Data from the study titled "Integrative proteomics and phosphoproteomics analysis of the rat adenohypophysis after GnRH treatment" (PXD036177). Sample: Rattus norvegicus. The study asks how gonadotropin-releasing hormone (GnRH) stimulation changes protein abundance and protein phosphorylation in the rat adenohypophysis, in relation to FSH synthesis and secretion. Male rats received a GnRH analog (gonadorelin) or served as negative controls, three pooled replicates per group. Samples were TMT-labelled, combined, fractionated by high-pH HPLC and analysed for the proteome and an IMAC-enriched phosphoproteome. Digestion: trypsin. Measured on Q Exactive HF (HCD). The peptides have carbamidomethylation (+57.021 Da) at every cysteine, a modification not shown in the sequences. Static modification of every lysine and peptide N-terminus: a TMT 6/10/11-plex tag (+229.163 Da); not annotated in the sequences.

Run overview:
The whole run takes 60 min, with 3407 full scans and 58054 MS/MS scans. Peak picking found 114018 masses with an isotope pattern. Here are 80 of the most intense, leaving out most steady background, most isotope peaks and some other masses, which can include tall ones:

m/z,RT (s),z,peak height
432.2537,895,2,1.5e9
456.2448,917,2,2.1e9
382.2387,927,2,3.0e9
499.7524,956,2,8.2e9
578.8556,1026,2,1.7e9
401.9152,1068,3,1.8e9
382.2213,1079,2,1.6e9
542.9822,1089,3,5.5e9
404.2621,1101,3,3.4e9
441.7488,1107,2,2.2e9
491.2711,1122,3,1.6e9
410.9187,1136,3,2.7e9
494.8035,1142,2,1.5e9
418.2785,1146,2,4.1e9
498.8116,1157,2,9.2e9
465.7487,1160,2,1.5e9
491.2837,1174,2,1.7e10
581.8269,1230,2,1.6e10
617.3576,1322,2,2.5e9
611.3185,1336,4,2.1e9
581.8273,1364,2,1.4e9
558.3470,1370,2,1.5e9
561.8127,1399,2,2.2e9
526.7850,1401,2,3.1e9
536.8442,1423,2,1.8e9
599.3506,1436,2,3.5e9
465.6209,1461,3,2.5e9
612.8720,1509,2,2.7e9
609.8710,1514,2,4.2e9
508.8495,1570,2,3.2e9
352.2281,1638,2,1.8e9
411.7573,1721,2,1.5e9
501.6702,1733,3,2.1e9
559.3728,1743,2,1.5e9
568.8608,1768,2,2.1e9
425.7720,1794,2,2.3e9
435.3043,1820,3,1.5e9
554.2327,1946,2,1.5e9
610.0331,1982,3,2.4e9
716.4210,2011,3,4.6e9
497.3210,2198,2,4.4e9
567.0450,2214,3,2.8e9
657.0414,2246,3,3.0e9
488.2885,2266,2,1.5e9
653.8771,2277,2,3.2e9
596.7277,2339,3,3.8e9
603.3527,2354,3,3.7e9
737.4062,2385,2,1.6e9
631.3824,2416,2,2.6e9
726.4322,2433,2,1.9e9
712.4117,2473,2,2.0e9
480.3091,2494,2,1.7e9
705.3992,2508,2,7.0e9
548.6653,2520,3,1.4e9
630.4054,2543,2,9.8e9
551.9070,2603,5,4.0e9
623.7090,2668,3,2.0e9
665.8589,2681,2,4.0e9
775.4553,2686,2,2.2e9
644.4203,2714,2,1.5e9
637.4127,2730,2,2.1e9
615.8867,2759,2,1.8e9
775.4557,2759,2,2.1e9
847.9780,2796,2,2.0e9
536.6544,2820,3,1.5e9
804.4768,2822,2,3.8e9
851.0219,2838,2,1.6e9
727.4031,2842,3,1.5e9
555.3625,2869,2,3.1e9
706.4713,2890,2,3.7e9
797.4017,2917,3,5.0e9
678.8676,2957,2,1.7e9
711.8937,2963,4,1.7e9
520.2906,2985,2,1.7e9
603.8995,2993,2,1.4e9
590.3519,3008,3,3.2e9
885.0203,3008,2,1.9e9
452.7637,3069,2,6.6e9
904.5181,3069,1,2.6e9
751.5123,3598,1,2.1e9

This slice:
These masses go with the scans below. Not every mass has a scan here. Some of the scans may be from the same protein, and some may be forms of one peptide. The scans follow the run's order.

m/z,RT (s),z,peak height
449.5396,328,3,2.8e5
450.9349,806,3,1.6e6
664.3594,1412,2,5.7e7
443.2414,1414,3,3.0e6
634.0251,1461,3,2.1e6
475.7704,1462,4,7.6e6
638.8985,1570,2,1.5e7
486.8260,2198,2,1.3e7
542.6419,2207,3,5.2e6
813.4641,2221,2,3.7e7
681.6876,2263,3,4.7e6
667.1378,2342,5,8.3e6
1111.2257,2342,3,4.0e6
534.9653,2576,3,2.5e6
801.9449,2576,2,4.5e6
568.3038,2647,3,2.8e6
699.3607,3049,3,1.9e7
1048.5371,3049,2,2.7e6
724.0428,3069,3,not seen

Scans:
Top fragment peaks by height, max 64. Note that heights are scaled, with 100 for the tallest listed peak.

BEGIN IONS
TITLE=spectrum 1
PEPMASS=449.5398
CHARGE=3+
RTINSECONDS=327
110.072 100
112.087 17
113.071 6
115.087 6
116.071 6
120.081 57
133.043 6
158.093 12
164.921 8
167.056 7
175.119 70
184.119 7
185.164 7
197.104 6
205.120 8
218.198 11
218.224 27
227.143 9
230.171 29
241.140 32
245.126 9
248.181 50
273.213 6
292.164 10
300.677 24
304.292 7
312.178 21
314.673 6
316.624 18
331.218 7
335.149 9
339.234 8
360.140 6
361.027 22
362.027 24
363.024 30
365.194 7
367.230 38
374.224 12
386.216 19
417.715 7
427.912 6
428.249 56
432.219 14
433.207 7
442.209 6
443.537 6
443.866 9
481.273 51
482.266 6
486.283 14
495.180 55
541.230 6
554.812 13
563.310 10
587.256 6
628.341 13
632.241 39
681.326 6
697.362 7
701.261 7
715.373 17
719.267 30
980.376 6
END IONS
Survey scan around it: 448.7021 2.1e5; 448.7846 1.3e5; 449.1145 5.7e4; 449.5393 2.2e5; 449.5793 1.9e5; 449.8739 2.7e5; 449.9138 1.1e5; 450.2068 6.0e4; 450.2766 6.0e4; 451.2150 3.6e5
Possible sequences: {"HNFSHCCR": "99%"}
Labelled peaks:
- y1, 175.119
- y2, 335.149
- y3, 495.180
- y4, 632.241
- y4^2, 316.624
- y5, 719.267
- y5^2, 360.140
- y7, 980.376
- b1, 367.230
- b1^2, 184.119
- b2, 481.273
- b2^2, 241.140
- b3, 628.341
- b3^2, 314.673
- b4, 715.373
- y1-17, 158.093
- y5-18, 701.261
- b4-18, 697.362
- b5-18^2, 417.715
- a1, 339.234
- precursor-18^3, 443.537
- precursor-17^3, 443.866
- imm. H, 110.072
- imm. R-17, 112.087
- imm. F, 120.081
- imm. C(cam), 133.043
- cleaved tag, 230.171

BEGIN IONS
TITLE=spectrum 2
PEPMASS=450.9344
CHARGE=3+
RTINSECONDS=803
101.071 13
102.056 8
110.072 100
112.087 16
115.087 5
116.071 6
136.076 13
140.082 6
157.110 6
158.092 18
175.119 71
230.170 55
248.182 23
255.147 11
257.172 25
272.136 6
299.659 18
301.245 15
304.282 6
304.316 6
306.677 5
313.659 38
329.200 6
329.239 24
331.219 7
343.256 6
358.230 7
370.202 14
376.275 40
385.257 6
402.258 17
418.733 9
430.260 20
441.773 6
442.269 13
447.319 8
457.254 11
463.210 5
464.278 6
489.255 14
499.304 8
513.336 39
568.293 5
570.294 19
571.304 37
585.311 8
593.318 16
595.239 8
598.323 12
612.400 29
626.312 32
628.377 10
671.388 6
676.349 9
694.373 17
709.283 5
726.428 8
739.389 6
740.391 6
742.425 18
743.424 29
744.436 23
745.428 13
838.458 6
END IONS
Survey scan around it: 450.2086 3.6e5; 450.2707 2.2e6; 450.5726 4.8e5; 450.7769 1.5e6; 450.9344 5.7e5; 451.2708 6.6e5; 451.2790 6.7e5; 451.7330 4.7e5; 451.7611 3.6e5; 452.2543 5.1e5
Possible sequences: {"DSGHLVHK": "95%"}
Labelled peaks:
- y1, 376.275
- y2, 513.336
- y2^2, 257.172
- y3, 612.400
- b3, 489.255
- b4, 626.312
- b4^2, 313.659
- b5, 739.389
- b5^2, 370.202
- b6, 838.458
- imm. H, 110.072
- cleaved tag, 230.170

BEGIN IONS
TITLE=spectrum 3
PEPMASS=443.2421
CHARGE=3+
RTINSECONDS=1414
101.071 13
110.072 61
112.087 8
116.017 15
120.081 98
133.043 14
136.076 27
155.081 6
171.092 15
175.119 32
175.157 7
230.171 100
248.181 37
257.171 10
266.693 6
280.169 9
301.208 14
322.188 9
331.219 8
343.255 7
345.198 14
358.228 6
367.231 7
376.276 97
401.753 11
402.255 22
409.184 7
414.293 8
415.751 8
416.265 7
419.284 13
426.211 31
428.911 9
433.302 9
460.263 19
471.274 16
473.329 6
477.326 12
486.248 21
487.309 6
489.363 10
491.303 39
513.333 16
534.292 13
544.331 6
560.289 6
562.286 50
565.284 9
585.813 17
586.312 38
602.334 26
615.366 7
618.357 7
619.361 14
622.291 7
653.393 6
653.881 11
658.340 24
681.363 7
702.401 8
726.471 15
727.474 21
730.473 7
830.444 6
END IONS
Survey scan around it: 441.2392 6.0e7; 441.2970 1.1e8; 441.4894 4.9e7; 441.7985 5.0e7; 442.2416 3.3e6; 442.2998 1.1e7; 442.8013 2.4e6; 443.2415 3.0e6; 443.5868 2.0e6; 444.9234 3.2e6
Possible sequences: {"ATCFQDK": "98%"}
Labelled peaks:
- y1, 376.276
- y2, 491.303
- y3, 619.361
- b1, 301.208
- b2, 402.255
- b3, 562.286
- y3-17, 602.334
- a3, 534.292
- imm. Q, 101.071
- imm. F, 120.081
- imm. C(cam), 133.043
- cleaved tag, 230.171

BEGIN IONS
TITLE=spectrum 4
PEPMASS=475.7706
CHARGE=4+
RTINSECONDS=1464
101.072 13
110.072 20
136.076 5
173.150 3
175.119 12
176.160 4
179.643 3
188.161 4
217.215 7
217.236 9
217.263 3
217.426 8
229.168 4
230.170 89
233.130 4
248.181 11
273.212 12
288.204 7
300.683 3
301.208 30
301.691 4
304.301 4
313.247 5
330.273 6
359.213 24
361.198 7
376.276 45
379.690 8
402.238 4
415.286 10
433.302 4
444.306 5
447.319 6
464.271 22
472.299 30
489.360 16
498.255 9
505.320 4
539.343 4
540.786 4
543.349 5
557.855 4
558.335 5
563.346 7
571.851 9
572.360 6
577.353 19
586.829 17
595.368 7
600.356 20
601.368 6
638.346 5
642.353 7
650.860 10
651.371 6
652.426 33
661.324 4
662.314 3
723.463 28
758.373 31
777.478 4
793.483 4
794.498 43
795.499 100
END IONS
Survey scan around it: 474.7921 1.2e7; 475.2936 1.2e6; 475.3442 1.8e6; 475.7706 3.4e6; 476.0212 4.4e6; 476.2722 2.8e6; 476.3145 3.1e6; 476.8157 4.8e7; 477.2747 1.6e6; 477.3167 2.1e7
Possible sequences: {"ELQQGKPYHWR": "99%"}
Labelled peaks:
- y1, 175.119
- y2, 361.198
- y3, 498.255
- y4, 661.324
- y5, 758.373
- y5^2, 379.690
- y7^2, 586.829
- y8^2, 650.860
- b1, 359.213
- b2, 472.299
- b3, 600.356
- b6^2, 571.851
- y8-17^2, 642.353
- a2, 444.306
- a3, 572.360
- internal QGK, 543.349
- imm. Q, 101.072
- imm. H, 110.072
- imm. Y, 136.076
- cleaved tag, 230.170

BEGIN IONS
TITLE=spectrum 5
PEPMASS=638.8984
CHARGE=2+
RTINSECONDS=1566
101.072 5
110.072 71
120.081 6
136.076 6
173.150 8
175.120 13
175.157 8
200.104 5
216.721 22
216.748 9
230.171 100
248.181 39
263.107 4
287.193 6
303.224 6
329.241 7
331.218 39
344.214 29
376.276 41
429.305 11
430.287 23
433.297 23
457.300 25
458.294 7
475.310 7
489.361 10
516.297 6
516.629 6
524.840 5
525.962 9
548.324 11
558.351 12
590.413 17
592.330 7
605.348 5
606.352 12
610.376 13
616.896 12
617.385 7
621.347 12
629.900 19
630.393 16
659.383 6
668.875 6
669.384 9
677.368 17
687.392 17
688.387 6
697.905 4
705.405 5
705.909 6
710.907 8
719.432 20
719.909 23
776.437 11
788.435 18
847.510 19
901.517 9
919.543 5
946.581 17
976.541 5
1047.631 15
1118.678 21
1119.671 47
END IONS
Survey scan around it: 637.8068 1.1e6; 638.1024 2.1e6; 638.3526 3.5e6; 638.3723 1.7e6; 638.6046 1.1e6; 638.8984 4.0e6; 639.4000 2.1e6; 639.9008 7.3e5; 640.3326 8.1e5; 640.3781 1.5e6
Possible sequences: {"TVQETLK": "98%"}
Labelled peaks:
- y1, 376.276
- y2, 489.361
- y3, 590.413
- y5, 847.510
- y6, 946.581
- b1, 331.218
- b2, 430.287
- b3, 558.351
- b4, 687.392
- b5, 788.435
- b6, 901.517
- b4-18, 669.384
- a1, 303.224
- imm. Q, 101.072
- cleaved tag, 230.171

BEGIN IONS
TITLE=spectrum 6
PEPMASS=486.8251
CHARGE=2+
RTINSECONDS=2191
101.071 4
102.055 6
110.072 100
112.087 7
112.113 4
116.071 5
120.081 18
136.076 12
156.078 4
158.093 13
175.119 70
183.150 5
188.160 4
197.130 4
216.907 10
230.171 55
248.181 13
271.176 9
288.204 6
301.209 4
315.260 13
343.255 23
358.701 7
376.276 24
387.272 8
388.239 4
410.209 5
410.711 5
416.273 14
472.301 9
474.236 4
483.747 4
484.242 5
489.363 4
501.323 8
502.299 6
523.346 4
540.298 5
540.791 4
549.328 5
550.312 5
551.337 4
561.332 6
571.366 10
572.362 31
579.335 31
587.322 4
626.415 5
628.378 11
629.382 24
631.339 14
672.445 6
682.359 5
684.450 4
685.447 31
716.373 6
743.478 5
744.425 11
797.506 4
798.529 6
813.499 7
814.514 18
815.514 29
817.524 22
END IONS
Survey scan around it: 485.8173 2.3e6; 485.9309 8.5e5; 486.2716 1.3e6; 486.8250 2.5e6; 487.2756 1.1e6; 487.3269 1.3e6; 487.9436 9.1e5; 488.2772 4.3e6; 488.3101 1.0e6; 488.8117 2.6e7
Possible sequences: {"ASLALIR": "70%"}
Labelled peaks:
- y1, 175.119
- y2, 288.204
- y6, 672.445
- b1, 301.209
- b2, 388.239
- b3, 501.323
- b4, 572.362
- b5, 685.447
- b6, 798.529
- y1-17, 158.093
- y2-17, 271.176
- imm. R-17, 112.087
- cleaved tag, 230.171

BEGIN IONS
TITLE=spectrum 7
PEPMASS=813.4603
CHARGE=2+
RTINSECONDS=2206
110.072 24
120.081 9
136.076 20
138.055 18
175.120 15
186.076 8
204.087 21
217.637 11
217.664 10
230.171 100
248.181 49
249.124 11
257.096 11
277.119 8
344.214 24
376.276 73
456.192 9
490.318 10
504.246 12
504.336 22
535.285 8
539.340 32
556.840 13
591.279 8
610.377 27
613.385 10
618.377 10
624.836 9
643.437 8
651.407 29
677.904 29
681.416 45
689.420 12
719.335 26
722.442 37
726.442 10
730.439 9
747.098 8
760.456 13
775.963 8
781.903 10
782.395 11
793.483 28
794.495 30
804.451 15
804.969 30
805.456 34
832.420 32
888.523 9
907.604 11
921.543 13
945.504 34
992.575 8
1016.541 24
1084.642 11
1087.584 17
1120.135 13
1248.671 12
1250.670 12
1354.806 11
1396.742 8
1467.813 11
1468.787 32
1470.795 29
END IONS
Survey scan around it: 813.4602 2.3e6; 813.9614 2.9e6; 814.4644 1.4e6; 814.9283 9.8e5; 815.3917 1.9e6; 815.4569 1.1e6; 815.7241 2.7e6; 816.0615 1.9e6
Possible sequences: {"NCSQLIAAYK": "99%"}
Labelled peaks:
- y1, 376.276
- y2, 539.340
- y3, 610.377
- y4, 681.416
- y5, 794.495
- b1, 344.214
- b2, 504.246
- b3, 591.279
- b4, 719.335
- b5, 832.420
- b6, 945.504
- b7, 1016.541
- b8, 1087.584
- precursor-18^2, 804.451
- imm. Y, 136.076
- cleaved tag, 230.171

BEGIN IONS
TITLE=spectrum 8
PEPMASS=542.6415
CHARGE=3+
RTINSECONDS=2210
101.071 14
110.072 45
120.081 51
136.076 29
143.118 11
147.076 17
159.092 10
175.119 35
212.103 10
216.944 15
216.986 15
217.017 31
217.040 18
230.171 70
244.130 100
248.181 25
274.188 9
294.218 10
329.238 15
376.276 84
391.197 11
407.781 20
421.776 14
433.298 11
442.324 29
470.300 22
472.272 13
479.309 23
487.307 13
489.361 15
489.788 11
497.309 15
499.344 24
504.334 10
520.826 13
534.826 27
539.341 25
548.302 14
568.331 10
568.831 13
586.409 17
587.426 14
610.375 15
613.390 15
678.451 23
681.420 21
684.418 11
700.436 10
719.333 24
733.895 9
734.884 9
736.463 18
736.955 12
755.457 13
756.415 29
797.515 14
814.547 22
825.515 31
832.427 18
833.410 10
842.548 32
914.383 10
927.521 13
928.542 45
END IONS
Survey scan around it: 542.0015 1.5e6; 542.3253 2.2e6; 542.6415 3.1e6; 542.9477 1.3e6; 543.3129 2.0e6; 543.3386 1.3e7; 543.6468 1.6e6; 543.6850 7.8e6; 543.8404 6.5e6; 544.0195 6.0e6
Same neutral mass as scan 7, in a different charge state and at about the same time. The peaks in common include scan 7's b4, b5, y1, y2, y3 and y4.
Possible sequences: {"NCSQLIAAYK": "98%"}
Labelled peaks:
- y1, 376.276
- y2, 539.341
- y3, 610.375
- y4, 681.420
- b4, 719.333
- b5, 832.427
- imm. Q, 101.071
- imm. Y, 136.076
- cleaved tag, 230.171

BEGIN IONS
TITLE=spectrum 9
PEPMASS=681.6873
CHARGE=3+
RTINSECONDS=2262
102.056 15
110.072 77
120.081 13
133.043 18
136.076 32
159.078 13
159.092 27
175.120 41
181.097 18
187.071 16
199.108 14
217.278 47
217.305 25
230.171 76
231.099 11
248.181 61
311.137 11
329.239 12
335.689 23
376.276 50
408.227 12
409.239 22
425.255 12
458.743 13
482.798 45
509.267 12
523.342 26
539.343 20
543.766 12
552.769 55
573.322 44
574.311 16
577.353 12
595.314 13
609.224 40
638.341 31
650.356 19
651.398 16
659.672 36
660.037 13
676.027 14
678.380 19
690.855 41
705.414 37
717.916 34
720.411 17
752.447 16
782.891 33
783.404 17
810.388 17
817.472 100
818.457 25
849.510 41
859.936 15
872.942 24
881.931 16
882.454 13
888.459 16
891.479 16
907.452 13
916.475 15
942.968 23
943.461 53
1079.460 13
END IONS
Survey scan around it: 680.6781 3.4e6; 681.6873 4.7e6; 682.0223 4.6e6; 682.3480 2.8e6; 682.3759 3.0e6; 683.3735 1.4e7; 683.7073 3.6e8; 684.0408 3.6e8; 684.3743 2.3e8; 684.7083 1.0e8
Possible sequences: {"VYKDLLEDCCNR": "90%"}
Labelled peaks:
- y1, 175.120
- y4, 609.224
- y8, 1079.460
- b1, 329.239
- b4^2, 482.798
- b5^2, 539.343
- b8^2, 717.916
- b7-18^2, 651.398
- imm. E, 102.056
- imm. C(cam), 133.043
- imm. Y, 136.076
- cleaved tag, 230.171

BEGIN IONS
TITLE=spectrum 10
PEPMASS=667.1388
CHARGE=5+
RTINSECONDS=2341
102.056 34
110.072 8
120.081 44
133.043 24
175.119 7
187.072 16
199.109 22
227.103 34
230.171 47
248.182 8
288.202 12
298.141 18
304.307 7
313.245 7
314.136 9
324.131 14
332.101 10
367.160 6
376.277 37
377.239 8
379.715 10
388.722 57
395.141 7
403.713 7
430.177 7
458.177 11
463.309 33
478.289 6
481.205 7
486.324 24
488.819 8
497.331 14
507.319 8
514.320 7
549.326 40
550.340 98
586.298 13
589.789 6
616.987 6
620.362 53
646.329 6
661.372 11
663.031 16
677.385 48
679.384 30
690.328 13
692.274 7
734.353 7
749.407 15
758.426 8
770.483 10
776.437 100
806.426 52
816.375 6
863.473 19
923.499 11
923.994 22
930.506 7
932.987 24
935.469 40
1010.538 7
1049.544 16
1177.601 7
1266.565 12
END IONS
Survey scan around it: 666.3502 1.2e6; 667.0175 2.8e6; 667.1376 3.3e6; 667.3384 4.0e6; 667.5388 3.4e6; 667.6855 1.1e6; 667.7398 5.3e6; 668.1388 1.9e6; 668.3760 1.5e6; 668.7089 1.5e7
Possible sequences: {"FTAAGEECGNIQKPEACFSPESSK": "99%"}
Labelled peaks:
- y1, 376.277
- y2, 463.309
- y3, 550.340
- y4, 679.384
- y5, 776.437
- y5^2, 388.722
- y6, 863.473
- y7, 1010.538
- y11^2, 734.353
- b1, 377.239
- b2, 478.289
- b3, 549.326
- b4, 620.362
- b5, 677.385
- b6, 806.426
- b7, 935.469
- b10, 1266.565
- b13^2, 932.987
- y4-18, 661.372
- y5-18, 758.426
- y5-18^2, 379.715
- internal GE, 187.072
- internal PE-28, 199.109
- internal PE, 227.103
- internal PEA, 298.141
- internal SPE, 314.136
- internal CGN, 332.101
- internal CFS, 395.141
- internal QK, 486.324
- internal PEACFS, 692.274
- imm. E, 102.056
- imm. F, 120.081
- imm. C(cam), 133.043
- cleaved tag, 230.171

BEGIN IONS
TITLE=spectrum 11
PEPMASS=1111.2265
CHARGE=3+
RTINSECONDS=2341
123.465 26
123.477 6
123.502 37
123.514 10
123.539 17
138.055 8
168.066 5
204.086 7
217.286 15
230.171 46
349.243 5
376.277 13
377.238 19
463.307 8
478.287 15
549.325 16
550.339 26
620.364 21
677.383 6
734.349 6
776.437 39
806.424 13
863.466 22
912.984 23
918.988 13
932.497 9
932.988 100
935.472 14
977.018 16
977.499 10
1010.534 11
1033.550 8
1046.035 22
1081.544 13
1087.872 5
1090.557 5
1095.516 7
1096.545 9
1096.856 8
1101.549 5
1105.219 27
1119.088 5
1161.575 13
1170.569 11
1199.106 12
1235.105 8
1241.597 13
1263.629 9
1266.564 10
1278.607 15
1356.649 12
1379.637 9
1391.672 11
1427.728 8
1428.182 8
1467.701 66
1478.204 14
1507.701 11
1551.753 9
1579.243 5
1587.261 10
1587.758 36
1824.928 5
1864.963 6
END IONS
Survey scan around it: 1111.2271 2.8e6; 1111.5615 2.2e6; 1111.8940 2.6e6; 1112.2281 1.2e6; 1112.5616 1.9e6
The same neutral mass as scan 10, at another charge and at about the same time. Recurring here: scan 10's b13^2, y1, y2, y3, y5, y6, y7 and y11^2.
Possible sequences: {"FTAAGEECGNIQKPEACFSPESSK": "99%"}
Labelled peaks:
- y1, 376.277
- y2, 463.307
- y3, 550.339
- y5, 776.437
- y6, 863.466
- y7, 1010.534
- y8, 1170.569
- y9, 1241.597
- y11, 1467.701
- y11^2, 734.349
- y12, 1824.928
- y12^2, 912.984
- y13^2, 977.018
- y14^2, 1033.550
- y15^2, 1090.557
- y16^2, 1119.088
- y17^2, 1199.106
- y18^2, 1263.629
- y20^2, 1356.649
- y23^2, 1478.204
- b1, 377.238
- b2, 478.287
- b3, 549.325
- b4, 620.364
- b5, 677.383
- b6, 806.424
- b7, 935.472
- b8, 1095.516
- b10, 1266.564
- b11, 1379.637
- b12, 1507.701
- b13, 1864.963
- b13^2, 932.988
- b15^2, 1046.035
- b16^2, 1081.544
- b17^2, 1161.575
- b18^2, 1235.105
- b19^2, 1278.607
- b21^2, 1391.672
- a1, 349.243
- precursor-18^3, 1105.219
- cleaved tag, 230.171

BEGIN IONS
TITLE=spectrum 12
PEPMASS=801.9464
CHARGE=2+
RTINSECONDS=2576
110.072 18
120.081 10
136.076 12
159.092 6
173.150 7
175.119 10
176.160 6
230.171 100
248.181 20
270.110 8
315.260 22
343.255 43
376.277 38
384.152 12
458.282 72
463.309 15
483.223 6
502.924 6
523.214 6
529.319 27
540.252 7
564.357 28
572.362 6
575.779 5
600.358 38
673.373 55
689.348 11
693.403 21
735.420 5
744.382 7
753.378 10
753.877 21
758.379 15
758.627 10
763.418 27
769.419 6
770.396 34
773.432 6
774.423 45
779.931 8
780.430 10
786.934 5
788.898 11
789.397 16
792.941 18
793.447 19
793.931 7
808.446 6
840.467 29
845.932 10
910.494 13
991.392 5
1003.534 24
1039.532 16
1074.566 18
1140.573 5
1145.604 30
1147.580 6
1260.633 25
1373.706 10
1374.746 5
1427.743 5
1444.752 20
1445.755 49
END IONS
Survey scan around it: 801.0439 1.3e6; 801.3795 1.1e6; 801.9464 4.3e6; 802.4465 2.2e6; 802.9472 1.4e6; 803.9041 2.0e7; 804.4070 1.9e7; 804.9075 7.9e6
Possible sequences: {"IDAAYFETSK": "99%"}
Labelled peaks:
- y1, 376.277
- y2, 463.309
- y3, 564.357
- y4, 693.403
- y5, 840.467
- y6, 1003.534
- y7, 1074.566
- y8, 1145.604
- y9, 1260.633
- b1, 343.255
- b2, 458.282
- b3, 529.319
- b4, 600.358
- b5, 763.418
- b6, 910.494
- b7, 1039.532
- b8, 1140.573
- a1, 315.260
- a4, 572.362
- a5, 735.420
- precursor-18^2, 792.941
- imm. F, 120.081
- imm. Y, 136.076
- cleaved tag, 230.171
- precursor-18^2 iso1, 793.447

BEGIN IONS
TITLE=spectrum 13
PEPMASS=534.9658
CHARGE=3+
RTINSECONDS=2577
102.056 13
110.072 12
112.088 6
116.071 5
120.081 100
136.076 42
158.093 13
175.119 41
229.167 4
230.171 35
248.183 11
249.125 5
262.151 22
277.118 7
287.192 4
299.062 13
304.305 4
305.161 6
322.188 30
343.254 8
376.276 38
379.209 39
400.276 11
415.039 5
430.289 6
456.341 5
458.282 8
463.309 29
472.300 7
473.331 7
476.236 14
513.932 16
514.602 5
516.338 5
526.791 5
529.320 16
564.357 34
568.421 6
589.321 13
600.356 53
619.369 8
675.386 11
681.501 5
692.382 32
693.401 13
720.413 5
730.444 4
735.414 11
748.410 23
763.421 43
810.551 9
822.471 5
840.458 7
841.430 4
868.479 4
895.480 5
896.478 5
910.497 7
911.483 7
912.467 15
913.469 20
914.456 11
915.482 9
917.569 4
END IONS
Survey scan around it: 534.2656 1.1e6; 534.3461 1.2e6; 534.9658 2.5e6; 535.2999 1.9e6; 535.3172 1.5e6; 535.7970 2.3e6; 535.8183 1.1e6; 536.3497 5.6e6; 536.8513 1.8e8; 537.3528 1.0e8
The same neutral mass as scan 12, in a different charge state and at about the same time. Recurring here: scan 12's b3, b4, b5, b6, y1, y2, y3 and y4.
Possible sequences: {"IDAAYFETSK": "99%"}
Labelled peaks:
- y1, 376.276
- y2, 463.309
- y3, 564.357
- y4, 693.401
- b1, 343.254
- b2, 458.282
- b3, 529.320
- b4, 600.356
- b5, 763.421
- b6, 910.497
- y4-18, 675.386
- a2, 430.289
- internal FE-28, 249.125
- internal FE, 277.118
- imm. E, 102.056
- imm. F, 120.081
- imm. Y, 136.076
- cleaved tag, 230.171

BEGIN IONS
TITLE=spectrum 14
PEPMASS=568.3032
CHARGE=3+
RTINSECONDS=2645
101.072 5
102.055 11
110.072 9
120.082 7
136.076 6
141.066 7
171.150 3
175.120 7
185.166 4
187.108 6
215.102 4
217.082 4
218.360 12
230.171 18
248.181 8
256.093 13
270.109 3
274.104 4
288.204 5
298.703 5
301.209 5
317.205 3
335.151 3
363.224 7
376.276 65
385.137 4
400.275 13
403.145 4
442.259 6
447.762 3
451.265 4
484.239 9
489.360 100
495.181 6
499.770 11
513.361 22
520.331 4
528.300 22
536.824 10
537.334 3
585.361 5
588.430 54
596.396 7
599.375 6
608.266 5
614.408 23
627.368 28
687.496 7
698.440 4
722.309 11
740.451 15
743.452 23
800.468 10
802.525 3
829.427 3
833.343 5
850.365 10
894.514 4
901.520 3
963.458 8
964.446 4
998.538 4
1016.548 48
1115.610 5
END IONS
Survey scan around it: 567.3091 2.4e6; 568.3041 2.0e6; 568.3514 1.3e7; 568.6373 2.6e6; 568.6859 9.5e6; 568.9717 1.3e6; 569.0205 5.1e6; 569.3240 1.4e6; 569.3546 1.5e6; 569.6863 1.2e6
Possible sequences: {"SPNVLLQNLCCR": "99%"}
Labelled peaks:
- y1, 175.120
- y2, 335.151
- y3, 495.181
- y4, 608.266
- y5, 722.309
- y6, 850.365
- y7, 963.458
- b1, 317.205
- b3, 528.300
- b4, 627.368
- b5, 740.451
- y6-17, 833.343
- a4, 599.375
- imm. Q, 101.072
- cleaved tag, 230.171

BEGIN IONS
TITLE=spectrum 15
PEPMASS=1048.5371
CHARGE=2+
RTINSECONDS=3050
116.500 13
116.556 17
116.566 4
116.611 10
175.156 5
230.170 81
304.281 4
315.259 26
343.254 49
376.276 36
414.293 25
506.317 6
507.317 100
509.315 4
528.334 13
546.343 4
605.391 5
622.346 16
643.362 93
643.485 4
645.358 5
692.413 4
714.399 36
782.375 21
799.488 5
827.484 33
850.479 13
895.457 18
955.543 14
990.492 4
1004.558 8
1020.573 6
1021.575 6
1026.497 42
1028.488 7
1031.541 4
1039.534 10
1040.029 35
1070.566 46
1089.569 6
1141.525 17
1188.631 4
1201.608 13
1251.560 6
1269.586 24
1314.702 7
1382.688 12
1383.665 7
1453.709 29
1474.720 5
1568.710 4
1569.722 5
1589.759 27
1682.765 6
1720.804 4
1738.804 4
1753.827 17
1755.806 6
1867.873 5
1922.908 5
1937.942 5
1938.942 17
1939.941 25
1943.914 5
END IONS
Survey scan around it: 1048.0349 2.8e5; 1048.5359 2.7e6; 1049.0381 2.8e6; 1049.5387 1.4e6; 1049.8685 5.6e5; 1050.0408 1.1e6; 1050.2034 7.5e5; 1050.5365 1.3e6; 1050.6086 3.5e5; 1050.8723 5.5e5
Possible sequences: {"IANDAIQDMLCDMK": "99%"}
Labelled peaks:
- y1, 376.276
- y2, 507.317
- y3, 622.346
- y4, 782.375
- y5, 895.457
- y6, 1026.497
- y7, 1141.525
- y8, 1269.586
- y10, 1453.709
- y12, 1682.765
- y13, 1753.827
- b1, 343.254
- b2, 414.293
- b3, 528.334
- b4, 643.362
- b5, 714.399
- b6, 827.484
- b7, 955.543
- b8, 1070.566
- b9, 1201.608
- b10, 1314.702
- b11, 1474.720
- b12, 1589.759
- b13, 1720.804
- y8-18, 1251.560
- a1, 315.259
- a6, 799.488
- precursor-18^2, 1039.534
- precursor-17^2, 1040.029
- cleaved tag, 230.170

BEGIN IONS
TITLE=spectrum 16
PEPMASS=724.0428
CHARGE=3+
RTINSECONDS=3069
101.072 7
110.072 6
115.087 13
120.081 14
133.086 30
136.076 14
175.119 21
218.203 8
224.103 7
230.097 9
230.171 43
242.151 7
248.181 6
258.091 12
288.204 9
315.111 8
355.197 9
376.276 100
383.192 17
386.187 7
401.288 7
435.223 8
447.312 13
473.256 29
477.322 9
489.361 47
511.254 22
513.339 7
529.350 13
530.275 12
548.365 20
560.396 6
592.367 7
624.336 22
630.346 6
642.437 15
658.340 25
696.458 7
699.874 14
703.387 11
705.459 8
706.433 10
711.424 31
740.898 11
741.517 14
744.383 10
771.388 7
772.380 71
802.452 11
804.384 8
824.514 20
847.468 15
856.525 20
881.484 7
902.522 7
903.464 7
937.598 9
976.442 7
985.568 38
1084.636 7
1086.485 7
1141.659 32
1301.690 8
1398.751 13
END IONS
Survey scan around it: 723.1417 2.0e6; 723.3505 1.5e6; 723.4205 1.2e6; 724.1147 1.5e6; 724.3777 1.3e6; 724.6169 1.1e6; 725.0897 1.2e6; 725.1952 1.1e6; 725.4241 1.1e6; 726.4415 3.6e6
Possible sequences: {"AGN(+0.98)GQNPCGVEDVLQLLR": "95%"}
Labelled peaks:
- y1, 175.119
- y2, 288.204
- y3, 401.288
- y4, 529.350
- y7, 856.525
- y8, 985.568
- y9, 1084.636
- y10, 1141.659
- y11, 1301.690
- y12, 1398.751
- y12^2, 699.874
- b3, 473.256
- b4, 530.275
- b5, 658.340
- b6, 772.380
- b9, 1086.485
- a5, 630.346
- a6, 744.383
- internal PCG, 315.111
- imm. Q, 101.072
- cleaved tag, 230.171

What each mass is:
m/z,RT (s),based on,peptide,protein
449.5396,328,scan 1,HNFSHCCR,Afm
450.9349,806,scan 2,DSGHLVHK,Hectd1
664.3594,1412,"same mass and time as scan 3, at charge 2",ATCFQDK,a variant or close relative of Afm
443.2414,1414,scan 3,ATCFQDK,a variant or close relative of Afm
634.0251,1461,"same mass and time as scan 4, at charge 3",ELQQGKPYHWR,Hectd1
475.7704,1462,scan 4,ELQQGKPYHWR,Hectd1
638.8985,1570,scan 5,TVQETLK,Washc5
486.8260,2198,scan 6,ASLALIR (uncertain),"Hectd1, if the peptide is right"
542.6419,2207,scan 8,NCSQLIAAYK,Hectd1
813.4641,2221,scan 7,NCSQLIAAYK,Hectd1
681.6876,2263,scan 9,VYKDLLEDCCNR,Afm
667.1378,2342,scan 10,FTAAGEECGNIQKPEACFSPESSK,Afm
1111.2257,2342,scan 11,FTAAGEECGNIQKPEACFSPESSK,Afm
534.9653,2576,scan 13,IDAAYFETSK,Tubgcp3
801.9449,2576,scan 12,IDAAYFETSK,Tubgcp3
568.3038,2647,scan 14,SPNVLLQNLCCR,Tubgcp3
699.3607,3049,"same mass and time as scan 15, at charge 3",IANDAIQDMLCDMK,Afm
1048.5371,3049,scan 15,IANDAIQDMLCDMK,Afm
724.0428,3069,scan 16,AGN(+0.98)GQNPCGVEDVLQLLR,Hectd1

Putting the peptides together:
- Scans 1, 3, 9, 10, 11 and 15: 5 peptides of Afamin (Afm, P36953) or of its close relatives.
- Scans 2, 4, 7, 8 and 16: 4 peptides of E3 ubiquitin-protein ligase (Hectd1, D3ZLS5). These scans cover residues 153-160, 654-664, 1943-1952 and 1988-2005 of its 2610 residues. Scan 6 may belong here too.
- Scans 12, 13 and 14: 2 peptides of Tubulin gamma complex component 3 (Tubgcp3, A0A8I6GLP6). These scans cover residues 8-19 and 562-571 of its 935 residues.